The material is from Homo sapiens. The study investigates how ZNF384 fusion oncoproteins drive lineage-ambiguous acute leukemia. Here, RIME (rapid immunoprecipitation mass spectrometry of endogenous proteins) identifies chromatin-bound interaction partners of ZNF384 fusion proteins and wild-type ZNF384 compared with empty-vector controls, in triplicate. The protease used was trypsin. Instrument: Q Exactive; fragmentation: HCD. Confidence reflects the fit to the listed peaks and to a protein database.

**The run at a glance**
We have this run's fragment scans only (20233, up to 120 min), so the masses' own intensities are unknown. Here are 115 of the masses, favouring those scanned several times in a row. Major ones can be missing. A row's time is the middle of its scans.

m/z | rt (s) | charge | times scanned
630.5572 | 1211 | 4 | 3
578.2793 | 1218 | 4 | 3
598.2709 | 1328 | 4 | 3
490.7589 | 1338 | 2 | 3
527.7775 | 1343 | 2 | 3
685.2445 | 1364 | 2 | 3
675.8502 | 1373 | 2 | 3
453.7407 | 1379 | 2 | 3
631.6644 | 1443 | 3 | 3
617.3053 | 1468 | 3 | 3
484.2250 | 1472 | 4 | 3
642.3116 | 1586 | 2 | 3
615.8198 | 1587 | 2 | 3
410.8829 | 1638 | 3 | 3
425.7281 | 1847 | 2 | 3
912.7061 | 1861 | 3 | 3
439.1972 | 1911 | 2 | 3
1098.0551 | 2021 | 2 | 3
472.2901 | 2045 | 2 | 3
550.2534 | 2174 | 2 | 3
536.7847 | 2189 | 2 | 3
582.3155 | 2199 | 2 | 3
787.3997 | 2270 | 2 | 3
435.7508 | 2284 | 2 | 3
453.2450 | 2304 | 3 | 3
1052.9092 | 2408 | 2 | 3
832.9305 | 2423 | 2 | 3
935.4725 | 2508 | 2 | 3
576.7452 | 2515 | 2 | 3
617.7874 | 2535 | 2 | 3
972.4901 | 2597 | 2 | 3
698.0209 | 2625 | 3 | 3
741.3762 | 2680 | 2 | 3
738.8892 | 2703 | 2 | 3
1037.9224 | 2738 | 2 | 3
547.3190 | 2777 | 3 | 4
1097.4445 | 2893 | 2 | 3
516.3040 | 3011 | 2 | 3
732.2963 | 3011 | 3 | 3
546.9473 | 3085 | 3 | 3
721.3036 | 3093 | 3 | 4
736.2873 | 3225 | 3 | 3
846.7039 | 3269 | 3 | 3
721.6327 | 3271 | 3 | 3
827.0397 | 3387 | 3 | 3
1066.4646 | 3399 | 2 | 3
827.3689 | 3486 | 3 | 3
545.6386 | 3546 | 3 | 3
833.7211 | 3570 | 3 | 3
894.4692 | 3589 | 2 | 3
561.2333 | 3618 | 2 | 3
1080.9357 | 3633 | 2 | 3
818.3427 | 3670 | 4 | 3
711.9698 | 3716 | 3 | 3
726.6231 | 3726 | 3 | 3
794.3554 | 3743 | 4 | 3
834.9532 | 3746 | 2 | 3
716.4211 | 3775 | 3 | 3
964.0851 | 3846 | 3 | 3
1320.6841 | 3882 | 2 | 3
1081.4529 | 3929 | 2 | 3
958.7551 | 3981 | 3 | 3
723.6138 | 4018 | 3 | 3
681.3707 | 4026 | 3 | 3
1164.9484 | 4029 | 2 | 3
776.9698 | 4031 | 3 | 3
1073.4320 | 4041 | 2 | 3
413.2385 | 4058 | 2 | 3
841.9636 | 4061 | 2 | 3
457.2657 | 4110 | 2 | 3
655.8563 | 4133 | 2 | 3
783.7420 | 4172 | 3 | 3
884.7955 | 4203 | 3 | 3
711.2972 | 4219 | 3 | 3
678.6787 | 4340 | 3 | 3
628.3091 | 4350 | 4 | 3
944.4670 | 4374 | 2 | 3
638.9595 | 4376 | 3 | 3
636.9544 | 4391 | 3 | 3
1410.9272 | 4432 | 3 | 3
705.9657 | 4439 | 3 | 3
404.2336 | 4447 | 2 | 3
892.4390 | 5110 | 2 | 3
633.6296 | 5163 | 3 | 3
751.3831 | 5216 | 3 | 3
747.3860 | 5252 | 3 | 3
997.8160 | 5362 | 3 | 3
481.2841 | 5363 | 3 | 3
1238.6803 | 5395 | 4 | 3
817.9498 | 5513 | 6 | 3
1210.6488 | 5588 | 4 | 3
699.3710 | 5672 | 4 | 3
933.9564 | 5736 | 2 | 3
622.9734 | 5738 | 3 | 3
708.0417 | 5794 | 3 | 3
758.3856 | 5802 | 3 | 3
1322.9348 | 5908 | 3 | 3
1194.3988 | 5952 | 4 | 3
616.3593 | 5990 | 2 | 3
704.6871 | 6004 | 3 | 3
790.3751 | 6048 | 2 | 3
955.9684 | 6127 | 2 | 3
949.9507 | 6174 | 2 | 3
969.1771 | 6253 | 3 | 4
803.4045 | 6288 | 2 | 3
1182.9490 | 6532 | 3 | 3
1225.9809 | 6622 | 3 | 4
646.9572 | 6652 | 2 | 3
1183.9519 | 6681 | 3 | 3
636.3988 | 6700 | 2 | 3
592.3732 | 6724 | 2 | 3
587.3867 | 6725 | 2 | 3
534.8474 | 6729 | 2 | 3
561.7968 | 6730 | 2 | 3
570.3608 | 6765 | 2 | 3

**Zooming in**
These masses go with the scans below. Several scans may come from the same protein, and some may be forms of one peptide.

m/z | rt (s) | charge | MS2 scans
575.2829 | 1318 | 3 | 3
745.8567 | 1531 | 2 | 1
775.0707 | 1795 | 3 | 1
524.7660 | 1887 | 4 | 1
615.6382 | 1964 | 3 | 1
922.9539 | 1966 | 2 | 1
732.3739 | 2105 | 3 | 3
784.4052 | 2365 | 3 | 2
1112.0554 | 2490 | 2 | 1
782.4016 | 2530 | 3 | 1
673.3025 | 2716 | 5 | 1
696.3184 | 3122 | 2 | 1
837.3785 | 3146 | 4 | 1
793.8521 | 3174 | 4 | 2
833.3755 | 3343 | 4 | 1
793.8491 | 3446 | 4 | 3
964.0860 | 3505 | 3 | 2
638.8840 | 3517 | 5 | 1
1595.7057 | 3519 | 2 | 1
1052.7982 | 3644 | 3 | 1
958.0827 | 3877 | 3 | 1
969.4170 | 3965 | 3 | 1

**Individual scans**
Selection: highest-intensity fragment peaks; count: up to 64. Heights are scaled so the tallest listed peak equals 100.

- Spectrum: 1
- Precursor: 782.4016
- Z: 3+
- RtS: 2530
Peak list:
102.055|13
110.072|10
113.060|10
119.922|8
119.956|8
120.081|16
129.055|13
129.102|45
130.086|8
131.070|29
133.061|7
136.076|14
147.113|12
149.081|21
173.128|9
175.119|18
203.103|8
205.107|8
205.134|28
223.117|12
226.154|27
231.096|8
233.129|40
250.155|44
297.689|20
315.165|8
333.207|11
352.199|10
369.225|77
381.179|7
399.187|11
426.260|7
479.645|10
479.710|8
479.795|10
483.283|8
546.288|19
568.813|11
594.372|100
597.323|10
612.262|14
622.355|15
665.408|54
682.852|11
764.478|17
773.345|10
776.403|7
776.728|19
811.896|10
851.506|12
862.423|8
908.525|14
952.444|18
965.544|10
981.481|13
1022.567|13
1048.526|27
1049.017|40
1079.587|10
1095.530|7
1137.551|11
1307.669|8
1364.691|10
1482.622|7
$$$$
Sequence: unknown

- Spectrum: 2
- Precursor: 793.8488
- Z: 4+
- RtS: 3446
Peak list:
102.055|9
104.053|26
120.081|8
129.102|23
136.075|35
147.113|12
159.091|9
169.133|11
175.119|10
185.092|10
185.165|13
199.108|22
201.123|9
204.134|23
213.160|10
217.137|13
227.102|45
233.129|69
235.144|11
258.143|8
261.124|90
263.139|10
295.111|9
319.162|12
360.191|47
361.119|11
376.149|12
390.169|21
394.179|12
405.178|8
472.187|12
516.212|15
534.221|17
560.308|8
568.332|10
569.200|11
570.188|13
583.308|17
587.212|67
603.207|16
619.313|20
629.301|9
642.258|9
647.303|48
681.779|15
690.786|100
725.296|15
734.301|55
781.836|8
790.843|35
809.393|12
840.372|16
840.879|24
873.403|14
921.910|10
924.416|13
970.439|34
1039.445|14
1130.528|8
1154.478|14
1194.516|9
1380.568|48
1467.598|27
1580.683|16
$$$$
Sequence: M(+15.99)LESGLPEMNDPYVLSPEDDDD(-18.01)HQKDGK
Estimated probability: 0.65
Other candidates: M(+15.99)LESGLPEMNDPYVLSPEDDD(-18.01)DHQKDGK 0.10; M(+15.99)LESGLPEMNDPYVLSPEDDDDHQKD(-18.01)GK 0.05
The site of the modification is ambiguous.
Source protein: Zinc finger protein 384 (ZNF384, Q8TF68)
Peaks accounted for, taking the likeliest candidate:
| m/z | ion |
|---|---|
| 147.113 | y1+ |
| 204.134 | y2+ |
| 319.162 | y3+ |
| 809.393 | y7+ |
| 924.416 | y8+ |
| 1039.445 | y9+ |
| 1154.478 | y10+ |
| 642.258 | y11++ |
| 1380.568 | y12+ |
| 690.786 | y12++ |
| 1467.598 | y13+ |
| 734.301 | y13++ |
| 1580.683 | y14+ |
| 790.843 | y14++ |
| 840.372 | y15++ |
| 921.910 | y16++ |
| 970.439 | y17++ |
| 261.124 | b2+ |
| 390.169 | b3+ |
| 534.221 | b5+ |
| 647.303 | b6+ |
| 873.403 | b8+ |
| 129.102 | y1-H2O+ |
| 681.779 | y12-H2O++ |
| 725.296 | y13-H2O++ |
| 781.836 | y14-H2O++ |
| 516.212 | b5-H2O+ |
| 583.308 | b6-CH4SO+ |
| 629.301 | b6-H2O+ |
| 233.129 | a2+ |
| 619.313 | a6+ |
| 185.092 | int SP |
| 185.165 | int VL-CO |
| 199.108 | int PE-CO |
| 201.123 | int LS |
| 213.160 | int VL |
| 227.102 | int PE |
| 235.144 | int YV-CO |
| 258.143 | int SGL |
| 263.139 | int YV |
| 360.191 | int PYV |
| 361.119 | int MND |
| 376.149 | int DPY |
| 472.187 | int PEMN |
| 560.308 | int PYVLS |
| 587.212 | int PEMND |
| 102.055 | immonium E |
| 104.053 | immonium M |
| 136.075 | immonium Y |
| 840.879 | y15++ 13C |

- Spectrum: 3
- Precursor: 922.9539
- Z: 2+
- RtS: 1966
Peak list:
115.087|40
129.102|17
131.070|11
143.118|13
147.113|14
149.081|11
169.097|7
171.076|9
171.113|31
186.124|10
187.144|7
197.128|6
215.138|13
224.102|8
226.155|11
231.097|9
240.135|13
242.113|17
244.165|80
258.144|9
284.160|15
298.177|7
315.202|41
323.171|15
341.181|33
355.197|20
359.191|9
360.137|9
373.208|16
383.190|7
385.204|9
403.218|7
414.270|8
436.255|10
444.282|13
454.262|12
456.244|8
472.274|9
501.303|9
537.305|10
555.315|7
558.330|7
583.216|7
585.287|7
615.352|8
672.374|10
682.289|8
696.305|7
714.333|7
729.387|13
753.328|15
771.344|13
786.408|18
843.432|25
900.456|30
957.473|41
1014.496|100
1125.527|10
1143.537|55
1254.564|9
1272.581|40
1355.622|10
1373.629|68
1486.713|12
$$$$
Sequence: VASTLTEEGGGGGGGGGSVAPK
Estimated probability: 0.99
Source protein: Zinc finger protein 384 (ZNF384, Q8TF68)
Peaks accounted for:
| m/z | ion |
|---|---|
| 147.113 | y1+ |
| 244.165 | y2+ |
| 315.202 | y3+ |
| 414.270 | y4+ |
| 501.303 | y5+ |
| 615.352 | y7+ |
| 729.387 | y9+ |
| 786.408 | y10+ |
| 843.432 | y11+ |
| 900.456 | y12+ |
| 957.473 | y13+ |
| 1014.496 | y14+ |
| 1143.537 | y15+ |
| 1272.581 | y16+ |
| 1373.629 | y17+ |
| 1486.713 | y18+ |
| 171.113 | b2+ |
| 258.144 | b3+ |
| 359.191 | b4+ |
| 472.274 | b5+ |
| 129.102 | y1-H2O+ |
| 226.155 | y2-H2O+ |
| 298.177 | y3-NH3+ |
| 1125.527 | y15-H2O+ |
| 1254.564 | y16-H2O+ |
| 1355.622 | y17-H2O+ |
| 240.135 | b3-H2O+ |
| 341.181 | b4-H2O+ |
| 454.262 | b5-H2O+ |
| 555.315 | b6-H2O+ |
| 143.118 | a2+ |
| 444.282 | a5+ |
| 169.097 | int AP |
| 187.144 | int TL-CO |
| 197.128 | int TL-H2O |
| 215.138 | int TL |
| 231.097 | int TE |
| 355.197 | int SVAP |
| 360.137 | int TEE |
| 373.208 | int ASTL |
| 403.218 | int STLT |

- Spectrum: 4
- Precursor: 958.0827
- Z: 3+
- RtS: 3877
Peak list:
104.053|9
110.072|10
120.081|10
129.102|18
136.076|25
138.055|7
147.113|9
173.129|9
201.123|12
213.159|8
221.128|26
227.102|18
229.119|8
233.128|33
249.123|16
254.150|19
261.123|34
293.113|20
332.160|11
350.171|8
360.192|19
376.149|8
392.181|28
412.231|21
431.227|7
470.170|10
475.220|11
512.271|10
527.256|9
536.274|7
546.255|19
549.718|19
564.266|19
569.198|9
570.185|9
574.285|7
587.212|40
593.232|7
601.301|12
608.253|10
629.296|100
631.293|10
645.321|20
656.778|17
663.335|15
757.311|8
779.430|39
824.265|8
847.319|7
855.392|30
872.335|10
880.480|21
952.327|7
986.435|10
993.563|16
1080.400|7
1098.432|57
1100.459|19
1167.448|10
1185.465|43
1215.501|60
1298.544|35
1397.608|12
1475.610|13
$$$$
Sequence: M(+15.99)LE(-18.01)SGLPEMNDPYVLSPEDDDDHQK
Estimated probability: 0.55
Other candidates: M(+15.99)LESGLPE(-18.01)MNDPYVLSPEDDDDHQK 0.10; M(+15.99)LESGLPEMND(-18.01)PYVLSPEDDDDHQK 0.10; M(+15.99)LES(-18.01)GLPEMNDPYVLSPEDDDDHQK 0.05
The site of the modification is ambiguous.
Source protein: Zinc finger protein 384 (ZNF384, Q8TF68)
Peaks accounted for, taking the likeliest candidate:
| m/z | ion |
|---|---|
| 147.113 | y1+ |
| 412.231 | y3+ |
| 527.256 | y4+ |
| 757.311 | y6+ |
| 872.335 | y7+ |
| 1098.432 | y9+ |
| 549.718 | y9++ |
| 1185.465 | y10+ |
| 593.232 | y10++ |
| 1298.544 | y11+ |
| 1397.608 | y12+ |
| 261.123 | b2+ |
| 629.296 | b6+ |
| 855.392 | b8+ |
| 986.435 | b9+ |
| 1100.459 | b10+ |
| 1215.501 | b11+ |
| 1475.610 | b13+ |
| 129.102 | y1-H2O+ |
| 1167.448 | y10-H2O+ |
| 233.128 | a2+ |
| 601.301 | a6+ |
| 173.129 | int LS-CO |
| 201.123 | int LS |
| 213.159 | int VL |
| 227.102 | int PE |
| 360.192 | int PYV |
| 376.149 | int DPY |
| 475.220 | int DPYV |
| 587.212 | int PEMND |
| 104.053 | immonium M |
| 110.072 | immonium H |
| 136.076 | immonium Y |

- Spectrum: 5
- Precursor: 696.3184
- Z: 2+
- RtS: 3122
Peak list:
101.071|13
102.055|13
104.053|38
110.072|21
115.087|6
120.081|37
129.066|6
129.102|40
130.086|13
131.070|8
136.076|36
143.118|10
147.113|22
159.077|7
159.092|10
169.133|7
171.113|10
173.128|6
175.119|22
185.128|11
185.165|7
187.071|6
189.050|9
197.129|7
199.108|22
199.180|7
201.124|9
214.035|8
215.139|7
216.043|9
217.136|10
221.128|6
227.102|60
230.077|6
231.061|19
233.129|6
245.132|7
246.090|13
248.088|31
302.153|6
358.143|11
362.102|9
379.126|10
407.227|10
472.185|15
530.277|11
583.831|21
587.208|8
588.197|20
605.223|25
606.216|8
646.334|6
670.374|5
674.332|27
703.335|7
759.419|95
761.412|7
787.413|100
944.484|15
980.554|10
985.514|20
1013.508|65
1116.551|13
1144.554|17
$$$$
Sequence: RMLESGLPEMND
Estimated probability: 0.85
Source protein: Zinc finger protein 384 (ZNF384, Q8TF68)
Peaks accounted for:
| m/z | ion |
|---|---|
| 248.088 | y2+ |
| 379.126 | y3+ |
| 605.223 | y5+ |
| 530.277 | b4+ |
| 674.332 | b6+ |
| 787.413 | b7+ |
| 1013.508 | b9+ |
| 1144.554 | b10+ |
| 230.077 | y2-H2O+ |
| 231.061 | y2-NH3+ |
| 362.102 | y3-NH3+ |
| 587.208 | y5-H2O+ |
| 588.197 | y5-NH3+ |
| 646.334 | a6+ |
| 759.419 | a7+ |
| 985.514 | a9+ |
| 1116.551 | a10+ |
| 358.143 | int PEM |
| 472.185 | int PEMN |
| 102.055 | immonium E |
| 104.053 | immonium M |

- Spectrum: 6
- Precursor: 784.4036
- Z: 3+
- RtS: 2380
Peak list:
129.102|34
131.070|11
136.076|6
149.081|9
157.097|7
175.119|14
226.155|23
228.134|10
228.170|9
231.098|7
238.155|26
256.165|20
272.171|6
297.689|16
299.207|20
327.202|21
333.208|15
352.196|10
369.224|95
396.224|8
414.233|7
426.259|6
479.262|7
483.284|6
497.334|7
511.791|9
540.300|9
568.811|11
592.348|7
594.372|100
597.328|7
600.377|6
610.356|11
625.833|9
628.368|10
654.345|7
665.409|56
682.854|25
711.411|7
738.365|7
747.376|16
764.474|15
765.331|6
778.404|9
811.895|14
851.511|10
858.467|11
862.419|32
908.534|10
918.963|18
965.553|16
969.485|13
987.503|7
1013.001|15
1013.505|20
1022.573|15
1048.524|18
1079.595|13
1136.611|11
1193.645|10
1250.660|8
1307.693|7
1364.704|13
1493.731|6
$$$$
Sequence: (+27.99)-KVASTLTEEGGGGGGGGGSVAPKPPR
Estimated probability: 0.90
Source protein: Zinc finger protein 384 (ZNF384, Q8TF68)
Peaks accounted for:
| m/z | ion |
|---|---|
| 175.119 | y1+ |
| 272.171 | y2+ |
| 369.224 | y3+ |
| 594.372 | y5+ |
| 297.689 | y5++ |
| 665.409 | y6+ |
| 333.208 | y6++ |
| 764.474 | y7+ |
| 851.511 | y8+ |
| 426.259 | y8++ |
| 908.534 | y9+ |
| 965.553 | y10+ |
| 483.284 | y10++ |
| 1022.573 | y11+ |
| 511.791 | y11++ |
| 1079.595 | y12+ |
| 540.300 | y12++ |
| 1136.611 | y13+ |
| 568.811 | y13++ |
| 1193.645 | y14+ |
| 597.328 | y14++ |
| 1250.660 | y15+ |
| 625.833 | y15++ |
| 1307.693 | y16+ |
| 654.345 | y16++ |
| 1364.704 | y17+ |
| 682.854 | y17++ |
| 1493.731 | y18+ |
| 747.376 | y18++ |
| 811.895 | y19++ |
| 862.419 | y20++ |
| 918.963 | y21++ |
| 969.485 | y22++ |
| 1013.001 | y23++ |
| 1048.524 | y24++ |
| 157.097 | b1+ |
| 256.165 | b2+ |
| 327.202 | b3+ |
| 414.233 | b4+ |
| 628.368 | b6+ |
| 987.503 | b9+ |
| 352.196 | y3-NH3+ |
| 738.365 | y18-H2O++ |
| 238.155 | b2-H2O+ |
| 396.224 | b4-H2O+ |
| 610.356 | b6-H2O+ |
| 711.411 | b7-H2O+ |
| 129.102 | a1+ |
| 228.170 | a2+ |
| 299.207 | a3+ |
| 778.404 | precursor-H2O+++ |
| 226.155 | int PK |
| 231.098 | int TE |
| 1013.505 | y23++ 13C |

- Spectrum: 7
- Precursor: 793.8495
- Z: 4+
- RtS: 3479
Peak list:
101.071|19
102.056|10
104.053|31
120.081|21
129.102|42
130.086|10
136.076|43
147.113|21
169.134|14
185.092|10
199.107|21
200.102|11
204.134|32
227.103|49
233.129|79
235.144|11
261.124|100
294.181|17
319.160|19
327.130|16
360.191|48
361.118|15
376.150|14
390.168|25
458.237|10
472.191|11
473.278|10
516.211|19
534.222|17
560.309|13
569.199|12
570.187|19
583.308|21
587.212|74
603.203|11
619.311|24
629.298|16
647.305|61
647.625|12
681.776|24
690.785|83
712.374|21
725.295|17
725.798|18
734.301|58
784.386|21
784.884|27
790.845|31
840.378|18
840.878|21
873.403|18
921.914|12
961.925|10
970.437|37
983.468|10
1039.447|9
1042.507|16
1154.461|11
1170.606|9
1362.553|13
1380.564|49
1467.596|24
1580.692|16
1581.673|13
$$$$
Sequence: M(+15.99)LESGLPEMNDPYVLSPEDDD(-18.01)DHQKDGK
Estimated probability: 0.25
Other candidates: M(+15.99)LESGLPEMNDPYVLSPEDD(-18.01)DDHQKDGK 0.25; M(+15.99)LESGLPEMNDPYVLSPEDDDD(-18.01)HQKDGK 0.25; M(+15.99)LESGLPEMNDPYVLSPED(-18.01)DDDHQKDGK 0.05
The site of the modification is ambiguous.
Source protein: Zinc finger protein 384 (ZNF384, Q8TF68)
Peaks accounted for, taking the likeliest candidate:
| m/z | ion |
|---|---|
| 147.113 | y1+ |
| 204.134 | y2+ |
| 319.160 | y3+ |
| 712.374 | y6+ |
| 1039.447 | y9+ |
| 1154.461 | y10+ |
| 1380.564 | y12+ |
| 690.785 | y12++ |
| 1467.596 | y13+ |
| 734.301 | y13++ |
| 1580.692 | y14+ |
| 790.845 | y14++ |
| 840.378 | y15++ |
| 921.914 | y16++ |
| 970.437 | y17++ |
| 261.124 | b2+ |
| 390.168 | b3+ |
| 534.222 | b5+ |
| 647.305 | b6+ |
| 873.403 | b8+ |
| 129.102 | y1-H2O+ |
| 130.086 | y1-NH3+ |
| 1362.553 | y12-H2O+ |
| 681.776 | y12-H2O++ |
| 725.295 | y13-H2O++ |
| 961.925 | y17-NH3++ |
| 516.211 | b5-H2O+ |
| 583.308 | b6-CH4SO+ |
| 629.298 | b6-H2O+ |
| 233.129 | a2+ |
| 619.311 | a6+ |
| 185.092 | int SP |
| 199.107 | int PE-CO |
| 227.103 | int PE |
| 327.130 | int NDP |
| 360.191 | int PYV |
| 361.118 | int MND |
| 376.150 | int DPY |
| 473.278 | int PYVL |
| 560.309 | int PYVLS |
| 587.212 | int PEMND |
| 101.071 | immonium Q |
| 102.056 | immonium E |
| 104.053 | immonium M |
| 136.076 | immonium Y |
| 725.798 | y13-H2O++ 13C |
| 840.878 | y15++ 13C |

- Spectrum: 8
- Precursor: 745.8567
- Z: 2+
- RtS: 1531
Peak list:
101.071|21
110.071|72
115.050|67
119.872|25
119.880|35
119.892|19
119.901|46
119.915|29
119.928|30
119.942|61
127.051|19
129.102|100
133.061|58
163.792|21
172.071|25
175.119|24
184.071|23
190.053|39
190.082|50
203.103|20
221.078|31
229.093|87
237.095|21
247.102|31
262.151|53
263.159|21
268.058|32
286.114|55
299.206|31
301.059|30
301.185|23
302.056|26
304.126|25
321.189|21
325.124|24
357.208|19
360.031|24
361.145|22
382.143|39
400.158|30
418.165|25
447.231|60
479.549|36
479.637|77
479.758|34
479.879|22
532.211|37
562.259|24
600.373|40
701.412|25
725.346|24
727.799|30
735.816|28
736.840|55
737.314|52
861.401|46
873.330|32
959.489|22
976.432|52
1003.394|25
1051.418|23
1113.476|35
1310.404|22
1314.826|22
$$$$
Sequence: KVASTLTEEGGGGGGGGG
Estimated probability: 0.99
Source protein: Zinc finger protein 384 (ZNF384, Q8TF68)
Peaks accounted for:
| m/z | ion |
|---|---|
| 133.061 | y2+ |
| 190.082 | y3+ |
| 247.102 | y4+ |
| 304.126 | y5+ |
| 361.145 | y6+ |
| 418.165 | y7+ |
| 532.211 | y9+ |
| 299.206 | b3+ |
| 600.373 | b6+ |
| 701.412 | b7+ |
| 959.489 | b9+ |
| 115.050 | y2-H2O+ |
| 172.071 | y3-H2O+ |
| 229.093 | y4-H2O+ |
| 873.330 | y12-H2O+ |
| 736.840 | precursor-H2O++ |

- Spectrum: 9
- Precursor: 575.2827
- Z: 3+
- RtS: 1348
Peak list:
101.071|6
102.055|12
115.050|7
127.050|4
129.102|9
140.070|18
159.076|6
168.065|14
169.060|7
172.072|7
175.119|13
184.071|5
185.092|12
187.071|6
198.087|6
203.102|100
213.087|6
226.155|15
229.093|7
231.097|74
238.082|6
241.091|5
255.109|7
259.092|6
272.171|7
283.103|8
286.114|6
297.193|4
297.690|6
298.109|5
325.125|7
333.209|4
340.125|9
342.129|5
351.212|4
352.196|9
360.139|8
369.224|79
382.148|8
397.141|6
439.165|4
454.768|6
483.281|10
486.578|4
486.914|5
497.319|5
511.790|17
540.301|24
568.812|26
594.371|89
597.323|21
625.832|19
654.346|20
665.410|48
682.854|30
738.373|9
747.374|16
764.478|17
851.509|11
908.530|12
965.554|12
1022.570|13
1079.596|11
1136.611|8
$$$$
Relative to scan 6, this peptide measures about 627.36 Da lighter. Shared peaks include that scan's y12++, y13+, y13++, y14++, y15++, y16++, y17++ and y18++. Shifted by that mass: scan 6's b9+ to 360.139 (b3+ here).
Sequence: TEEGGGGGGGGGSVAPKPPR
Estimated probability: 0.99
Source protein: Zinc finger protein 384 (ZNF384, Q8TF68)
Peaks accounted for:
| m/z | ion |
|---|---|
| 175.119 | y1+ |
| 272.171 | y2+ |
| 369.224 | y3+ |
| 497.319 | y4+ |
| 594.371 | y5+ |
| 297.690 | y5++ |
| 665.410 | y6+ |
| 333.209 | y6++ |
| 764.478 | y7+ |
| 851.509 | y8+ |
| 908.530 | y9+ |
| 454.768 | y9++ |
| 965.554 | y10+ |
| 483.281 | y10++ |
| 1022.570 | y11+ |
| 511.790 | y11++ |
| 1079.596 | y12+ |
| 540.301 | y12++ |
| 1136.611 | y13+ |
| 568.812 | y13++ |
| 597.323 | y14++ |
| 625.832 | y15++ |
| 654.346 | y16++ |
| 682.854 | y17++ |
| 747.374 | y18++ |
| 231.097 | b2+ |
| 360.139 | b3+ |
| 351.212 | y3-H2O+ |
| 352.196 | y3-NH3+ |
| 738.373 | y18-H2O++ |
| 213.087 | b2-H2O+ |
| 342.129 | b3-H2O+ |
| 203.102 | a2+ |
| 115.050 | int GG |
| 159.076 | int EG-CO |
| 169.060 | int EG-H2O |
| 172.072 | int GGG |
| 187.071 | int EG |
| 226.155 | int PK |
| 229.093 | int GGGG |
| 259.092 | int EE |
| 297.193 | int APK |
| 102.055 | immonium E |

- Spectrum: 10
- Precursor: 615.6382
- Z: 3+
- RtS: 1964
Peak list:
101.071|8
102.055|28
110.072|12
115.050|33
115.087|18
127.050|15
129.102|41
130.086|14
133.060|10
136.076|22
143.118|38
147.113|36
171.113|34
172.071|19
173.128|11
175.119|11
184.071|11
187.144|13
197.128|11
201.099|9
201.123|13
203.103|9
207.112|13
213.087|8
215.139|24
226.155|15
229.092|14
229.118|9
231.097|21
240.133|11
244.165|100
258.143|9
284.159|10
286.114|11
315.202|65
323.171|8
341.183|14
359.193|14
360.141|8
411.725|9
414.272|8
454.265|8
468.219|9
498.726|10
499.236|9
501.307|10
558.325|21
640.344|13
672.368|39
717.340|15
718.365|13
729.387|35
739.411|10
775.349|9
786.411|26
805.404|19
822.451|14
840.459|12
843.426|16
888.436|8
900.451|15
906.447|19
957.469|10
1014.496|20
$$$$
Same neutral mass as scan 3, in a different charge state and at about the same time. Shared peaks include scan 3's y4+, y5+, y9+, y10+, y11+, y12+, y13+ and y14+.
Sequence: VASTLTEEGGGGGGGGGSVAPK
Estimated probability: 0.99
Source protein: Zinc finger protein 384 (ZNF384, Q8TF68)
Peaks accounted for:
| m/z | ion |
|---|---|
| 147.113 | y1+ |
| 244.165 | y2+ |
| 315.202 | y3+ |
| 414.272 | y4+ |
| 501.307 | y5+ |
| 558.325 | y6+ |
| 672.368 | y8+ |
| 729.387 | y9+ |
| 786.411 | y10+ |
| 843.426 | y11+ |
| 900.451 | y12+ |
| 957.469 | y13+ |
| 1014.496 | y14+ |
| 171.113 | b2+ |
| 258.143 | b3+ |
| 359.193 | b4+ |
| 888.436 | b9+ |
| 129.102 | y1-H2O+ |
| 130.086 | y1-NH3+ |
| 226.155 | y2-H2O+ |
| 499.236 | y14-NH3++ |
| 240.133 | b3-H2O+ |
| 341.183 | b4-H2O+ |
| 454.265 | b5-H2O+ |
| 143.118 | a2+ |
| 115.050 | int GG |
| 172.071 | int GGG |
| 187.144 | int TL-CO |
| 197.128 | int TL-H2O |
| 203.103 | int TE-CO |
| 213.087 | int TE-H2O |
| 215.139 | int TL |
| 229.092 | int GGGG |
| 231.097 | int TE |
| 360.141 | int TEE |
| 102.055 | immonium E |

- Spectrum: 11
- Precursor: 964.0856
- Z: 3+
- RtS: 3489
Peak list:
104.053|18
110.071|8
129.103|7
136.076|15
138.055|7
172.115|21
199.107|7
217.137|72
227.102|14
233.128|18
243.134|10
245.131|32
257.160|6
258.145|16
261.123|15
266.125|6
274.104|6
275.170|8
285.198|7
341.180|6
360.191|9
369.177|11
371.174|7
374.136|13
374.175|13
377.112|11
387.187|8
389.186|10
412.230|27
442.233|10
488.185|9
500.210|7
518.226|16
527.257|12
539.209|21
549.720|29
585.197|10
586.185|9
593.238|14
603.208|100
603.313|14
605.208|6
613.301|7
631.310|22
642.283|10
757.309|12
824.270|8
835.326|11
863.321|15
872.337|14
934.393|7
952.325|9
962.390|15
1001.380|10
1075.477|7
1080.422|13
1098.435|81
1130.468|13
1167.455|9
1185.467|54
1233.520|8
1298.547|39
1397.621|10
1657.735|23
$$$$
Sequence: MLESGLPEM(+15.99)NDPYVLSPEDDDDHQK
Estimated probability: 0.99
Source protein: Zinc finger protein 384 (ZNF384, Q8TF68)
Peaks accounted for:
| m/z | ion |
|---|---|
| 275.170 | y2+ |
| 412.230 | y3+ |
| 527.257 | y4+ |
| 642.283 | y5+ |
| 757.309 | y6+ |
| 872.337 | y7+ |
| 1001.380 | y8+ |
| 1098.435 | y9+ |
| 549.720 | y9++ |
| 1185.467 | y10+ |
| 593.238 | y10++ |
| 1298.547 | y11+ |
| 1397.621 | y12+ |
| 1657.735 | y14+ |
| 1130.468 | y19++ |
| 245.131 | b2+ |
| 374.175 | b3+ |
| 518.226 | b5+ |
| 631.310 | b6+ |
| 1233.520 | b11+ |
| 129.103 | y1-H2O+ |
| 257.160 | y2-H2O+ |
| 258.145 | y2-NH3+ |
| 1080.422 | y9-H2O+ |
| 1167.455 | y10-H2O+ |
| 613.301 | b6-H2O+ |
| 217.137 | a2+ |
| 603.313 | a6+ |
| 199.107 | int PE-CO |
| 227.102 | int PE |
| 233.128 | int PY-CO |
| 243.134 | int LE |
| 261.123 | int PY |
| 266.125 | int HQ |
| 274.104 | int ESG |
| 360.191 | int PYV |
| 374.136 | int PEM(+15.99) |
| 377.112 | int M(+15.99)ND |
| 387.187 | int LESG |
| 603.208 | int PEM(+15.99)ND |
| 104.053 | immonium M |
| 110.071 | immonium H |
| 136.076 | immonium Y |

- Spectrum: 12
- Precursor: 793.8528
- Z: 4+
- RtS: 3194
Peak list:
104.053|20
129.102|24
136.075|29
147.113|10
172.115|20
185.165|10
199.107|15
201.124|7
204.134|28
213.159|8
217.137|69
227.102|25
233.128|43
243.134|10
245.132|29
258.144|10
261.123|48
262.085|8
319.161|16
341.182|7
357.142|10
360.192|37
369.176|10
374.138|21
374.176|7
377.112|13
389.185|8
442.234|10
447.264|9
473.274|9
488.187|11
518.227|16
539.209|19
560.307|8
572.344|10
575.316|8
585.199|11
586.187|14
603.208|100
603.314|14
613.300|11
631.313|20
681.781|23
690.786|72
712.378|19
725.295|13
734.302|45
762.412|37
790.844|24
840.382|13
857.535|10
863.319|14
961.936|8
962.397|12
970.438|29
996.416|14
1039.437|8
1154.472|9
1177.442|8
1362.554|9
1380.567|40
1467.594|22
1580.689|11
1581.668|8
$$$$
Sequence: MLESGLPEM(+15.99)NDPYVLSPEDDD(-18.01)DHQKDGK
Estimated probability: 0.25
Other candidates: MLESGLPEM(+15.99)NDPYVLSPEDD(-18.01)DDHQKDGK 0.25; MLESGLPEM(+15.99)NDPYVLSPEDDDD(-18.01)HQKDGK 0.25; MLESGLPEM(+15.99)NDPYVLSPED(-18.01)DDDHQKDGK 0.05
The site of the modification is ambiguous.
Source protein: Zinc finger protein 384 (ZNF384, Q8TF68)
Peaks accounted for, taking the likeliest candidate:
| m/z | ion |
|---|---|
| 147.113 | y1+ |
| 204.134 | y2+ |
| 319.161 | y3+ |
| 575.316 | y5+ |
| 712.378 | y6+ |
| 1039.437 | y9+ |
| 1154.472 | y10+ |
| 1380.567 | y12+ |
| 690.786 | y12++ |
| 1467.594 | y13+ |
| 734.302 | y13++ |
| 1580.689 | y14+ |
| 790.844 | y14++ |
| 840.382 | y15++ |
| 970.438 | y17++ |
| 245.132 | b2+ |
| 374.176 | b3+ |
| 518.227 | b5+ |
| 631.313 | b6+ |
| 129.102 | y1-H2O+ |
| 1362.554 | y12-H2O+ |
| 681.781 | y12-H2O++ |
| 725.295 | y13-H2O++ |
| 613.300 | b6-H2O+ |
| 217.137 | a2+ |
| 603.314 | a6+ |
| 185.165 | int VL-CO |
| 199.107 | int PE-CO |
| 201.124 | int LS |
| 213.159 | int VL |
| 227.102 | int PE |
| 233.128 | int PY-CO |
| 243.134 | int LE |
| 258.144 | int SGL |
| 261.123 | int PY |
| 262.085 | int M(+15.99)N |
| 360.192 | int PYV |
| 374.138 | int PEM(+15.99) |
| 377.112 | int M(+15.99)ND |
| 473.274 | int PYVL |
| 560.307 | int PYVLS |
| 603.208 | int PEM(+15.99)ND |
| 104.053 | immonium M |
| 136.075 | immonium Y |

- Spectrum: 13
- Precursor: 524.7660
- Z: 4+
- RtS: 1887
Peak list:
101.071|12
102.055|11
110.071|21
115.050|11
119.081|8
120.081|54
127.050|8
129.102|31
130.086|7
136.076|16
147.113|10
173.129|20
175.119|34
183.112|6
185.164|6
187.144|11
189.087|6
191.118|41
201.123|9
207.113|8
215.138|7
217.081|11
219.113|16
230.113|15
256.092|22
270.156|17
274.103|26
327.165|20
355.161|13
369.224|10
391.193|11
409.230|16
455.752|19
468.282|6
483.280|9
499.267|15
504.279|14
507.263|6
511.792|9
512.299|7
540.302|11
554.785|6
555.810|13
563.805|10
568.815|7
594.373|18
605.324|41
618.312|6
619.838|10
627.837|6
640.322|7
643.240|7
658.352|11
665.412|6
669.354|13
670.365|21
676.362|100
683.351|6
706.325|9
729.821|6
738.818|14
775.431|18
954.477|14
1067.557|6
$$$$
Compared with scan 9, the neutral mass is about 372.21 Da heavier. Shared peaks include scan 9's y1+, y3+, y5+, y6+, y10++, y11++, y12++ and y13++.
Sequence: ASTLTEEGGGGGGGGGSVAPKPPR
Estimated probability: 0.90
Source protein: Zinc finger protein 384 (ZNF384, Q8TF68)
Peaks accounted for:
| m/z | ion |
|---|---|
| 175.119 | y1+ |
| 369.224 | y3+ |
| 594.373 | y5+ |
| 665.412 | y6+ |
| 483.280 | y10++ |
| 511.792 | y11++ |
| 540.302 | y12++ |
| 568.815 | y13++ |
| 102.055 | immonium E |

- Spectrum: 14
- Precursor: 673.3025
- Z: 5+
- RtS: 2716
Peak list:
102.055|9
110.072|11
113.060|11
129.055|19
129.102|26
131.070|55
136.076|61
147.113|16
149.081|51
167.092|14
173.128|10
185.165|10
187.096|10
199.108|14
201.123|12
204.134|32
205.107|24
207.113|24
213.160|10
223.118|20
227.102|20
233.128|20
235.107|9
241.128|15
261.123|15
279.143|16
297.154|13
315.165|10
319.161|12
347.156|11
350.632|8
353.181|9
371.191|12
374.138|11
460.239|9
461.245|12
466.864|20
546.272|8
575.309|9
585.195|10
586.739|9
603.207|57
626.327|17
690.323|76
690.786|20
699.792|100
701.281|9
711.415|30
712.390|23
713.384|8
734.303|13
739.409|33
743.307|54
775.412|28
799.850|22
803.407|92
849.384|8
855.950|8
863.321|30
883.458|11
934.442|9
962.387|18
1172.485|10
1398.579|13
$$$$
Sequence: RM(+15.99)LESGLPEM(+15.99)NDPYVLSPEDDDDHQKDGK
Estimated probability: 0.90
Source protein: Zinc finger protein 384 (ZNF384, Q8TF68)
Peaks accounted for:
| m/z | ion |
|---|---|
| 147.113 | y1+ |
| 204.134 | y2+ |
| 319.161 | y3+ |
| 575.309 | y5+ |
| 1172.485 | y10+ |
| 586.739 | y10++ |
| 1398.579 | y12+ |
| 699.792 | y12++ |
| 466.864 | y12+++ |
| 743.307 | y13++ |
| 799.850 | y14++ |
| 849.384 | y15++ |
| 546.272 | b4+ |
| 690.323 | b6+ |
| 803.407 | b7+ |
| 129.102 | y1-H2O+ |
| 690.786 | y12-H2O++ |
| 734.303 | y13-H2O++ |
| 626.327 | b6-CH4SO+ |
| 739.409 | b7-CH4SO+ |
| 775.412 | a7+ |
| 173.128 | int LS-CO |
| 185.165 | int VL-CO |
| 199.108 | int PE-CO |
| 201.123 | int LS |
| 213.160 | int VL |
| 227.102 | int PE |
| 233.128 | int PY-CO |
| 261.123 | int PY |
| 374.138 | int PEM(+15.99) |
| 603.207 | int PEM(+15.99)ND |
| 102.055 | immonium E |
| 110.072 | immonium H |
| 136.076 | immonium Y |

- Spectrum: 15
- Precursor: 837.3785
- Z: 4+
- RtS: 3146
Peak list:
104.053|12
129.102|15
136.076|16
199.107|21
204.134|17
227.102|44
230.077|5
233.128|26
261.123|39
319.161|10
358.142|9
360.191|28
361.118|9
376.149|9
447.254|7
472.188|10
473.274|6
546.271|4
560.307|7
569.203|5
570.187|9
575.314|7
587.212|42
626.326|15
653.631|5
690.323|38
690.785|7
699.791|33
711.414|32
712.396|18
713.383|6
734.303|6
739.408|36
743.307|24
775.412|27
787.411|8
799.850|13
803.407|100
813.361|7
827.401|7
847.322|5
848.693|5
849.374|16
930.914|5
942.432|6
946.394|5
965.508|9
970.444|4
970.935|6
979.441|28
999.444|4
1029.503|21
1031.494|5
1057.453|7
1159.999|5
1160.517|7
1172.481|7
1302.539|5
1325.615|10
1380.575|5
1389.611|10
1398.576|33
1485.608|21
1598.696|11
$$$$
Relative to scan 14, this peptide measures about 15.99 Da lighter. The peaks in common include that scan's y2+, y3+, y5+, y10+, y12+, y12++, y13++ and y14++.
Sequence: RM(+15.99)LESGLPEMNDPYVLSPEDDDDHQKDGK
Estimated probability: 0.99
Source protein: Zinc finger protein 384 (ZNF384, Q8TF68)
Peaks accounted for:
| m/z | ion |
|---|---|
| 204.134 | y2+ |
| 319.161 | y3+ |
| 447.254 | y4+ |
| 575.314 | y5+ |
| 827.401 | y7+ |
| 942.432 | y8+ |
| 1057.453 | y9+ |
| 1172.481 | y10+ |
| 1398.576 | y12+ |
| 699.791 | y12++ |
| 1485.608 | y13+ |
| 743.307 | y13++ |
| 1598.696 | y14+ |
| 799.850 | y14++ |
| 930.914 | y16++ |
| 979.441 | y17++ |
| 848.693 | y22+++ |
| 546.271 | b4+ |
| 690.323 | b6+ |
| 803.407 | b7+ |
| 1029.503 | b9+ |
| 1389.611 | b12+ |
| 129.102 | y1-H2O+ |
| 1380.575 | y12-H2O+ |
| 690.785 | y12-H2O++ |
| 734.303 | y13-H2O++ |
| 970.444 | y17-H2O++ |
| 970.935 | y17-NH3++ |
| 626.326 | b6-CH4SO+ |
| 739.408 | b7-CH4SO+ |
| 965.508 | b9-CH4SO+ |
| 1325.615 | b12-CH4SO+ |
| 775.412 | a7+ |
| 199.107 | int PE-CO |
| 227.102 | int PE |
| 230.077 | int ND |
| 233.128 | int PY-CO |
| 261.123 | int PY |
| 358.142 | int PEM |
| 360.191 | int PYV |
| 361.118 | int MND |
| 376.149 | int DPY |
| 472.188 | int PEMN |
| 473.274 | int PYVL |
| 560.307 | int PYVLS |
| 587.212 | int PEMND |
| 104.053 | immonium M |
| 136.076 | immonium Y |

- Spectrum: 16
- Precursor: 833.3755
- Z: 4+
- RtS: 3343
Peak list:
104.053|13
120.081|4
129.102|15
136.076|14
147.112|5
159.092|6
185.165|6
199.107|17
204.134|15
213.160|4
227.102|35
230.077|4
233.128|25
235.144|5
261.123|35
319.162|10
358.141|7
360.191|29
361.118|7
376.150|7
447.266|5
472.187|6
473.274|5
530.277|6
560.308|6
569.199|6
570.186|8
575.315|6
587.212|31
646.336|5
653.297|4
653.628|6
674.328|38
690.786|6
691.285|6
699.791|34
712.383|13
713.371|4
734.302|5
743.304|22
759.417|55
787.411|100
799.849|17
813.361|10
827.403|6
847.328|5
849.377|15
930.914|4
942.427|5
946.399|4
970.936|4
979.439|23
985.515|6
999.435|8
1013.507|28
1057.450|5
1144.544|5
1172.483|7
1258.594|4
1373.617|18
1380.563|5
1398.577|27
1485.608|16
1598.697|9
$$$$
Compared with scan 15, this peptide measures about 16.01 Da lighter. Shared peaks include scan 15's y12+, y12++, y13+, y13++, y14+, y14++, y16++ and y17++. Shifted by that mass: that scan's b7+ to 787.411, b9+ to 1013.507, b12+ to 1373.617.
Sequence: RMLESGLPEMNDPYVLSPEDDDDHQKDGK
Estimated probability: 0.99
Source protein: Zinc finger protein 384 (ZNF384, Q8TF68)
Peaks accounted for:
| m/z | ion |
|---|---|
| 147.112 | y1+ |
| 204.134 | y2+ |
| 319.162 | y3+ |
| 575.315 | y5+ |
| 827.403 | y7+ |
| 942.427 | y8+ |
| 1057.450 | y9+ |
| 1172.483 | y10+ |
| 1398.577 | y12+ |
| 699.791 | y12++ |
| 1485.608 | y13+ |
| 743.304 | y13++ |
| 1598.697 | y14+ |
| 799.849 | y14++ |
| 849.377 | y15++ |
| 930.914 | y16++ |
| 979.439 | y17++ |
| 653.297 | y17+++ |
| 530.277 | b4+ |
| 674.328 | b6+ |
| 787.411 | b7+ |
| 1013.507 | b9+ |
| 1144.544 | b10+ |
| 1258.594 | b11+ |
| 1373.617 | b12+ |
| 129.102 | y1-H2O+ |
| 1380.563 | y12-H2O+ |
| 690.786 | y12-H2O++ |
| 691.285 | y12-NH3++ |
| 734.302 | y13-H2O++ |
| 970.936 | y17-NH3++ |
| 646.336 | a6+ |
| 759.417 | a7+ |
| 985.515 | a9+ |
| 185.165 | int VL-CO |
| 199.107 | int PE-CO |
| 213.160 | int VL |
| 227.102 | int PE |
| 230.077 | int ND |
| 233.128 | int PY-CO |
| 261.123 | int PY |
| 358.141 | int PEM |
| 360.191 | int PYV |
| 361.118 | int MND |
| 376.150 | int DPY |
| 472.187 | int PEMN |
| 473.274 | int PYVL |
| 560.308 | int PYVLS |
| 587.212 | int PEMND |
| 104.053 | immonium M |
| 136.076 | immonium Y |
| 653.628 | y17+++ 13C |

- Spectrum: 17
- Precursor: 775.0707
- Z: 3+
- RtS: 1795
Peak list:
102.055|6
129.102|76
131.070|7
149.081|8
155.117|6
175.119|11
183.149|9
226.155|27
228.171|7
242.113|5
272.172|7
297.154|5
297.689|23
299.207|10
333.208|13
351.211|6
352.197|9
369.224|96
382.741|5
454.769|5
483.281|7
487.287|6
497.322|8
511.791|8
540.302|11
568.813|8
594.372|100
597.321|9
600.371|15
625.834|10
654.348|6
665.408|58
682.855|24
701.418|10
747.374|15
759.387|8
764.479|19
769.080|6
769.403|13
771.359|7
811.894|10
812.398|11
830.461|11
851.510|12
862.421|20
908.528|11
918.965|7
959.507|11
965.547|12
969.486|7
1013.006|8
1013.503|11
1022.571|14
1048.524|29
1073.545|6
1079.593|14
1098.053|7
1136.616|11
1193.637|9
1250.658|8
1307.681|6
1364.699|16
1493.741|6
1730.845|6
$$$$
Against scan 6, this peptide measures about 28.00 Da lighter. Recurring here: scan 6's y18+, y18++, y19++, y20++, y21++, y22++, y23++ and y24++. Moved by the same mass: that scan's b2+ to 228.171, b3+ to 299.207, b6+ to 600.371, b9+ to 959.507.
Sequence: KVASTLTEEGGGGGGGGGSVAPKPPR
Estimated probability: 0.99
Source protein: Zinc finger protein 384 (ZNF384, Q8TF68)
Peaks accounted for:
| m/z | ion |
|---|---|
| 175.119 | y1+ |
| 272.172 | y2+ |
| 369.224 | y3+ |
| 497.322 | y4+ |
| 594.372 | y5+ |
| 297.689 | y5++ |
| 665.408 | y6+ |
| 333.208 | y6++ |
| 764.479 | y7+ |
| 382.741 | y7++ |
| 851.510 | y8+ |
| 908.528 | y9+ |
| 454.769 | y9++ |
| 965.547 | y10+ |
| 483.281 | y10++ |
| 1022.571 | y11+ |
| 511.791 | y11++ |
| 1079.593 | y12+ |
| 540.302 | y12++ |
| 1136.616 | y13+ |
| 568.813 | y13++ |
| 1193.637 | y14+ |
| 597.321 | y14++ |
| 1250.658 | y15+ |
| 625.834 | y15++ |
| 1307.681 | y16+ |
| 654.348 | y16++ |
| 1364.699 | y17+ |
| 682.855 | y17++ |
| 1493.741 | y18+ |
| 747.374 | y18++ |
| 811.894 | y19++ |
| 862.421 | y20++ |
| 918.965 | y21++ |
| 969.486 | y22++ |
| 1013.006 | y23++ |
| 1048.524 | y24++ |
| 1098.053 | y25++ |
| 228.171 | b2+ |
| 299.207 | b3+ |
| 487.287 | b5+ |
| 600.371 | b6+ |
| 701.418 | b7+ |
| 351.211 | b7++ |
| 830.461 | b8+ |
| 959.507 | b9+ |
| 1073.545 | b11+ |
| 352.197 | y3-NH3+ |
| 771.359 | b19-H2O++ |
| 769.403 | precursor-NH3+++ |
| 226.155 | int PK |
| 102.055 | immonium E |
| 812.398 | y19++ 13C |
| 1013.503 | y23++ 13C |

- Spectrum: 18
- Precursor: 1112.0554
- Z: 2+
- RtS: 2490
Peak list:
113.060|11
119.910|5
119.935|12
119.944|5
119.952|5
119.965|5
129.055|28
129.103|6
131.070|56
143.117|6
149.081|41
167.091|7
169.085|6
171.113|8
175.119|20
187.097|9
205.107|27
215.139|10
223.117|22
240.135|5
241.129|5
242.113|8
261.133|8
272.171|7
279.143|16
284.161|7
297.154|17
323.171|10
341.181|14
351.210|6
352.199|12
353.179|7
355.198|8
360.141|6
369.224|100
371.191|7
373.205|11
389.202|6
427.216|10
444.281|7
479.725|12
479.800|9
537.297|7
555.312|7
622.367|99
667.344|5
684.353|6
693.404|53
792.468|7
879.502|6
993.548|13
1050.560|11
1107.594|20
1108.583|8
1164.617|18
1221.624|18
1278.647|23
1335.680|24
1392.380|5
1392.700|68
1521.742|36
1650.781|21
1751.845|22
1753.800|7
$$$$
Against scan 6, the neutral mass is about 128.09 Da lighter. Recurring here: scan 6's y1+, y2+ and y3+.
Sequence: VASTLTEEGGGGGGGGGSVAPK(+27.99)PPR
Estimated probability: 0.90
Source protein: Zinc finger protein 384 (ZNF384, Q8TF68)
Peaks accounted for:
| m/z | ion |
|---|---|
| 175.119 | y1+ |
| 272.171 | y2+ |
| 369.224 | y3+ |
| 622.367 | y5+ |
| 693.404 | y6+ |
| 792.468 | y7+ |
| 879.502 | y8+ |
| 993.548 | y10+ |
| 1050.560 | y11+ |
| 1107.594 | y12+ |
| 1164.617 | y13+ |
| 1221.624 | y14+ |
| 1278.647 | y15+ |
| 1335.680 | y16+ |
| 1392.700 | y17+ |
| 1521.742 | y18+ |
| 1650.781 | y19+ |
| 1751.845 | y20+ |
| 171.113 | b2+ |
| 352.199 | y3-NH3+ |
| 240.135 | b3-H2O+ |
| 341.181 | b4-H2O+ |
| 555.312 | b6-H2O+ |
| 684.353 | b7-H2O+ |
| 143.117 | a2+ |
| 215.139 | int TL |
| 355.198 | int SVAP |
| 360.141 | int TEE |
| 373.205 | int ASTL |

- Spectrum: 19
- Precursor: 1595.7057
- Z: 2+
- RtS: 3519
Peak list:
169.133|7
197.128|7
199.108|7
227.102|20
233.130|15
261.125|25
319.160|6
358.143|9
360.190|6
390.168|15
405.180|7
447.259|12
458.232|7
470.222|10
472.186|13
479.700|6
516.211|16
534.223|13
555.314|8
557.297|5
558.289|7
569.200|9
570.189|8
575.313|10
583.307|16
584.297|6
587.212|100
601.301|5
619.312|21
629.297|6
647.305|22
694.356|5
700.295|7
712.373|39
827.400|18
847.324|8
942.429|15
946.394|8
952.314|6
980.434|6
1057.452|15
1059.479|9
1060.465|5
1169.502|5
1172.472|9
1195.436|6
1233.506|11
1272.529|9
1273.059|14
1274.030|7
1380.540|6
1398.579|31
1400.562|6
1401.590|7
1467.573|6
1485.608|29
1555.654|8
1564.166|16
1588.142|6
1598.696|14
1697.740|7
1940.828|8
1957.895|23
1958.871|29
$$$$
Against scan 15, this peptide measures about 156.09 Da lighter. Recurring here: that scan's y5+, y7+, y8+, y9+, y10+, y12+, y13+ and y14+. Moved by the same mass: that scan's b6+ to 534.223 (b5+ here), b7+ to 647.305 (b6+ here), b12+ to 1233.506 (b11+ here).
Sequence: M(+15.99)LESGLPEMNDPYVLSPEDDDDHQKDGK
Estimated probability: 0.99
Source protein: Zinc finger protein 384 (ZNF384, Q8TF68)
Peaks accounted for:
| m/z | ion |
|---|---|
| 319.160 | y3+ |
| 447.259 | y4+ |
| 575.313 | y5+ |
| 712.373 | y6+ |
| 827.400 | y7+ |
| 942.429 | y8+ |
| 1057.452 | y9+ |
| 1172.472 | y10+ |
| 1398.579 | y12+ |
| 1485.608 | y13+ |
| 1598.696 | y14+ |
| 1697.740 | y15+ |
| 1957.895 | y17+ |
| 1272.529 | y22++ |
| 261.125 | b2+ |
| 390.168 | b3+ |
| 534.223 | b5+ |
| 647.305 | b6+ |
| 1233.506 | b11+ |
| 557.297 | y5-H2O+ |
| 558.289 | y5-NH3+ |
| 694.356 | y6-H2O+ |
| 1380.540 | y12-H2O+ |
| 1467.573 | y13-H2O+ |
| 1940.828 | y17-NH3+ |
| 197.128 | b2-CH4SO+ |
| 470.222 | b5-CH4SO+ |
| 516.211 | b5-H2O+ |
| 583.307 | b6-CH4SO+ |
| 629.297 | b6-H2O+ |
| 233.130 | a2+ |
| 619.312 | a6+ |
| 199.108 | int PE-CO |
| 227.102 | int PE |
| 358.143 | int PEM |
| 360.190 | int PYV |
| 472.186 | int PEMN |
| 587.212 | int PEMND |

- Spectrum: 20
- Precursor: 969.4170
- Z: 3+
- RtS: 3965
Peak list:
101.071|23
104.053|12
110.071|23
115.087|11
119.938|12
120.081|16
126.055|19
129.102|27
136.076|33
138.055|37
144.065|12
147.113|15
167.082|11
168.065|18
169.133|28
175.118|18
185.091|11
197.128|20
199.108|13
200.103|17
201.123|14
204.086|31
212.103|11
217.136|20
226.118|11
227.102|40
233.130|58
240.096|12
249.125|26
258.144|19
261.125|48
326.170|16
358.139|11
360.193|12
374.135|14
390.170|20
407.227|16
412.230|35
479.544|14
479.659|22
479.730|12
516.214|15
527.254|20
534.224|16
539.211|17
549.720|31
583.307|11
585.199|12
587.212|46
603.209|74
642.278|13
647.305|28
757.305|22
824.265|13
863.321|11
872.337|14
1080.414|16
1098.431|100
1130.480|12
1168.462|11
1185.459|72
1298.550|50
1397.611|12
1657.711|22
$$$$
Compared with scan 11, the neutral mass is about 15.99 Da heavier. Shared peaks include scan 11's y7+, y9+, y9++, y10+, y11+, y12+, y14+ and y19++. Moved by the same mass: that scan's b2+ to 261.125, b3+ to 390.170, b5+ to 534.224, b6+ to 647.305.
Sequence: M(+15.99)LESGLPEM(+15.99)NDPYVLSPEDDDDHQK
Estimated probability: 0.99
Source protein: Zinc finger protein 384 (ZNF384, Q8TF68)
Peaks accounted for:
| m/z | ion |
|---|---|
| 147.113 | y1+ |
| 412.230 | y3+ |
| 527.254 | y4+ |
| 642.278 | y5+ |
| 757.305 | y6+ |
| 872.337 | y7+ |
| 1098.431 | y9+ |
| 549.720 | y9++ |
| 1185.459 | y10+ |
| 1298.550 | y11+ |
| 1397.611 | y12+ |
| 1657.711 | y14+ |
| 1130.480 | y19++ |
| 261.125 | b2+ |
| 390.170 | b3+ |
| 534.224 | b5+ |
| 647.305 | b6+ |
| 129.102 | y1-H2O+ |
| 258.144 | y2-NH3+ |
| 1080.414 | y9-H2O+ |
| 197.128 | b2-CH4SO+ |
| 326.170 | b3-CH4SO+ |
| 516.214 | b5-H2O+ |
| 583.307 | b6-CH4SO+ |
| 233.130 | a2+ |
| 167.082 | int SP-H2O |
| 185.091 | int SP |
| 199.108 | int PE-CO |
| 201.123 | int LS |
| 227.102 | int PE |
| 360.193 | int PYV |
| 374.135 | int PEM(+15.99) |
| 603.209 | int PEM(+15.99)ND |
| 101.071 | immonium Q |
| 104.053 | immonium M |
| 110.071 | immonium H |
| 136.076 | immonium Y |

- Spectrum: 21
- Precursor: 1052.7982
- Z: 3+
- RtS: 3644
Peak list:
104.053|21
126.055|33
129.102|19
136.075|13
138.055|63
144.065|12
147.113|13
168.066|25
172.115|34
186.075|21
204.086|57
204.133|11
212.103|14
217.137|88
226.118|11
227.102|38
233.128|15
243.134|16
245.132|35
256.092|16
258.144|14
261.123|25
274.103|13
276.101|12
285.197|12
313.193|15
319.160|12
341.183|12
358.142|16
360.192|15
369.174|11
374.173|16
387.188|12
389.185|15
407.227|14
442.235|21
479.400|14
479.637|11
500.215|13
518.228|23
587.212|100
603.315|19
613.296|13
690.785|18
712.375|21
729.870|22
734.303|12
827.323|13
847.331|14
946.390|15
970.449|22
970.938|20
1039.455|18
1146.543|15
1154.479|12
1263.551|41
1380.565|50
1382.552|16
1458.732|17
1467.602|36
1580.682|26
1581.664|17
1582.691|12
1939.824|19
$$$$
Sequence: MLESGLPEMNDPYVLSPEDD(-18.01)DDHQKDGK
Estimated probability: 0.30
Other candidates: MLESGLPEMNDPYVLSPEDDD(-18.01)DHQKDGK 0.30; MLESGLPEMNDPYVLSPEDDDD(-18.01)HQKDGK 0.30
The site of the modification is ambiguous.
Source protein: Zinc finger protein 384 (ZNF384, Q8TF68)
Peaks accounted for, taking the likeliest candidate:
| m/z | ion |
|---|---|
| 147.113 | y1+ |
| 204.133 | y2+ |
| 319.160 | y3+ |
| 712.375 | y6+ |
| 1039.455 | y9+ |
| 1154.479 | y10+ |
| 1380.565 | y12+ |
| 690.785 | y12++ |
| 1467.602 | y13+ |
| 734.303 | y13++ |
| 1580.682 | y14+ |
| 970.449 | y17++ |
| 1263.551 | y22++ |
| 245.132 | b2+ |
| 374.173 | b3+ |
| 518.228 | b5+ |
| 129.102 | y1-H2O+ |
| 500.215 | b5-H2O+ |
| 613.296 | b6-H2O+ |
| 217.137 | a2+ |
| 256.092 | int ESG-H2O |
| 258.144 | int SGL |
| 274.103 | int ESG |
| 358.142 | int PEM |
| 360.192 | int PYV |
| 387.188 | int LESG |
| 587.212 | int PEMND |
| 104.053 | immonium M |
| 136.075 | immonium Y |

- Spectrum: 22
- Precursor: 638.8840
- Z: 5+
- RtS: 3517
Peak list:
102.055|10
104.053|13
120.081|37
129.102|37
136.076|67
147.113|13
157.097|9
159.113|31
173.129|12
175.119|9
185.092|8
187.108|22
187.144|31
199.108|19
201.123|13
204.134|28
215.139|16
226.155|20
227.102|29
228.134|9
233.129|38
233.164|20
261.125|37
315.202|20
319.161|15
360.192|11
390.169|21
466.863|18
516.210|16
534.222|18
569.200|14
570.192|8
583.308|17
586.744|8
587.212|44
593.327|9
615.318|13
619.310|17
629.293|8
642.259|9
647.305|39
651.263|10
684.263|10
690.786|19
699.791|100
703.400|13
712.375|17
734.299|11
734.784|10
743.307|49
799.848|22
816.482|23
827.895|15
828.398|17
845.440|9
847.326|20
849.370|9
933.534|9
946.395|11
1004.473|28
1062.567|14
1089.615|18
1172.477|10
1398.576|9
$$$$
The same neutral mass as scan 19, in a different charge state and at about the same time. Recurring here: that scan's b2+, b3+, b5+, b6+, y3+, y6+, y10+ and y12+.
Sequence: M(+15.99)LESGLPEMNDPYVLSPEDDDDHQKDGK
Estimated probability: 0.99
Source protein: Zinc finger protein 384 (ZNF384, Q8TF68)
Peaks accounted for:
| m/z | ion |
|---|---|
| 147.113 | y1+ |
| 204.134 | y2+ |
| 319.161 | y3+ |
| 712.375 | y6+ |
| 1172.477 | y10+ |
| 586.744 | y10++ |
| 651.263 | y11++ |
| 1398.576 | y12+ |
| 699.791 | y12++ |
| 466.863 | y12+++ |
| 743.307 | y13++ |
| 799.848 | y14++ |
| 261.125 | b2+ |
| 390.169 | b3+ |
| 534.222 | b5+ |
| 647.305 | b6+ |
| 129.102 | y1-H2O+ |
| 187.108 | y2-NH3+ |
| 642.259 | y11-H2O++ |
| 690.786 | y12-H2O++ |
| 734.299 | y13-H2O++ |
| 516.210 | b5-H2O+ |
| 583.308 | b6-CH4SO+ |
| 629.293 | b6-H2O+ |
| 233.129 | a2+ |
| 619.310 | a6+ |
| 157.097 | int SP-CO |
| 173.129 | int LS-CO |
| 185.092 | int SP |
| 199.108 | int PE-CO |
| 201.123 | int LS |
| 227.102 | int PE |
| 360.192 | int PYV |
| 587.212 | int PEMND |
| 684.263 | int PEMNDP |
| 102.055 | immonium E |
| 104.053 | immonium M |
| 136.076 | immonium Y |

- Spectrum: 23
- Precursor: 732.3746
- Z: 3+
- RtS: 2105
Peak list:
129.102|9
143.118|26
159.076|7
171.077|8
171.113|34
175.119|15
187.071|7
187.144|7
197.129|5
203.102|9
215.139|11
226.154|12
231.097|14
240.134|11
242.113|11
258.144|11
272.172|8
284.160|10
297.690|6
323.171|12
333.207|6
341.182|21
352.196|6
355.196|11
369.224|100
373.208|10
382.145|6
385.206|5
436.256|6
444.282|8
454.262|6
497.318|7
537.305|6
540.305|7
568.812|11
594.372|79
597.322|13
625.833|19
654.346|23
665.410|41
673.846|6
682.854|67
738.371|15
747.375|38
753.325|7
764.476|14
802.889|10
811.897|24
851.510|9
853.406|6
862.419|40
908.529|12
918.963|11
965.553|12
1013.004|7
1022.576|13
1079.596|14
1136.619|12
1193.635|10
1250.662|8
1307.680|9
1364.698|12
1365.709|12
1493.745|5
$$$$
Against scan 18, the neutral mass is about 27.99 Da lighter. Recurring here: scan 18's b2+, y1+, y2+ and y3+. Shifted by that mass: that scan's y5+ to 594.372, y6+ to 665.410, y7+ to 764.476, y8+ to 851.510, y10+ to 965.553.
Sequence: VASTLTEEGGGGGGGGGSVAPKPPR
Estimated probability: 0.99
Source protein: Zinc finger protein 384 (ZNF384, Q8TF68)
Peaks accounted for:
| m/z | ion |
|---|---|
| 175.119 | y1+ |
| 272.172 | y2+ |
| 369.224 | y3+ |
| 497.318 | y4+ |
| 594.372 | y5+ |
| 297.690 | y5++ |
| 665.410 | y6+ |
| 333.207 | y6++ |
| 764.476 | y7+ |
| 851.510 | y8+ |
| 908.529 | y9+ |
| 965.553 | y10+ |
| 1022.576 | y11+ |
| 1079.596 | y12+ |
| 540.305 | y12++ |
| 1136.619 | y13+ |
| 568.812 | y13++ |
| 1193.635 | y14+ |
| 597.322 | y14++ |
| 1250.662 | y15+ |
| 625.833 | y15++ |
| 1307.680 | y16+ |
| 654.346 | y16++ |
| 1364.698 | y17+ |
| 682.854 | y17++ |
| 1493.745 | y18+ |
| 747.375 | y18++ |
| 811.897 | y19++ |
| 862.419 | y20++ |
| 918.963 | y21++ |
| 1013.004 | y23++ |
| 171.113 | b2+ |
| 258.144 | b3+ |
| 352.196 | y3-NH3+ |
| 673.846 | y17-H2O++ |
| 738.371 | y18-H2O++ |
| 802.889 | y19-H2O++ |
| 240.134 | b3-H2O+ |
| 341.182 | b4-H2O+ |
| 454.262 | b5-H2O+ |
| 143.118 | a2+ |
| 159.076 | int AS |
| 187.071 | int EG |
| 187.144 | int TL-CO |
| 197.129 | int TL-H2O |
| 203.102 | int TE-CO |
| 215.139 | int TL |
| 226.154 | int PK |
| 231.097 | int TE |
| 355.196 | int SVAP |
| 373.208 | int ASTL |
| 1365.709 | y17+ 13C |

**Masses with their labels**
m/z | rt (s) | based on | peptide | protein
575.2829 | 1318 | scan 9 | TEEGGGGGGGGGSVAPKPPR | ZNF384
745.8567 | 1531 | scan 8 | KVASTLTEEGGGGGGGGG | ZNF384
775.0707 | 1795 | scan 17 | KVASTLTEEGGGGGGGGGSVAPKPPR | ZNF384
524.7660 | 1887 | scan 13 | ASTLTEEGGGGGGGGGSVAPKPPR | ZNF384
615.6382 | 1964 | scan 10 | VASTLTEEGGGGGGGGGSVAPK | ZNF384
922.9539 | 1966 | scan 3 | VASTLTEEGGGGGGGGGSVAPK | ZNF384
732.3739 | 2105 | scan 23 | VASTLTEEGGGGGGGGGSVAPKPPR | ZNF384
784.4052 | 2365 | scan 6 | (+27.99)-KVASTLTEEGGGGGGGGGSVAPKPPR | ZNF384
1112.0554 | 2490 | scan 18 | VASTLTEEGGGGGGGGGSVAPK(+27.99)PPR | ZNF384
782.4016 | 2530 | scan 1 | no label | -
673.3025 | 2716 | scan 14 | RM(+15.99)LESGLPEM(+15.99)NDPYVLSPEDDDDHQKDGK | ZNF384
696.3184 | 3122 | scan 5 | RMLESGLPEMND | ZNF384
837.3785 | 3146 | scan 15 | RM(+15.99)LESGLPEMNDPYVLSPEDDDDHQKDGK | ZNF384
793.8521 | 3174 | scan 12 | MLESGLPEM(+15.99)NDPYVLSPEDDD(-18.01)DHQKDGK (site uncertain) | ZNF384
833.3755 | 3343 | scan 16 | RMLESGLPEMNDPYVLSPEDDDDHQKDGK | ZNF384
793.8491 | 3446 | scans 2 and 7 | M(+15.99)LESGLPEMNDPYVLSPEDDDD(-18.01)HQKDGK (site uncertain) | ZNF384
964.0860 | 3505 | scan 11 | MLESGLPEM(+15.99)NDPYVLSPEDDDDHQK | ZNF384
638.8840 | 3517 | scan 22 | M(+15.99)LESGLPEMNDPYVLSPEDDDDHQKDGK | ZNF384
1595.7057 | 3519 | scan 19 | M(+15.99)LESGLPEMNDPYVLSPEDDDDHQKDGK | ZNF384
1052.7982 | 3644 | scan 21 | MLESGLPEMNDPYVLSPEDD(-18.01)DDHQKDGK (site uncertain) | ZNF384
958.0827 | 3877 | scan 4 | M(+15.99)LE(-18.01)SGLPEMNDPYVLSPEDDDDHQK (site uncertain) | ZNF384
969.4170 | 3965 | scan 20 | M(+15.99)LESGLPEM(+15.99)NDPYVLSPEDDDDHQK | ZNF384

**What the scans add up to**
- Scans 2, 3, 4, 5, 6, 7, 8, 9, 10, 11, 12, 13, 14, 15, 16, 17, 18, 19, 20, 21, 22 and 23: 10 peptides of Zinc finger protein 384 (ZNF384, Q8TF68). These scans cover residues 167-192 and 198-226 of its 577 residues.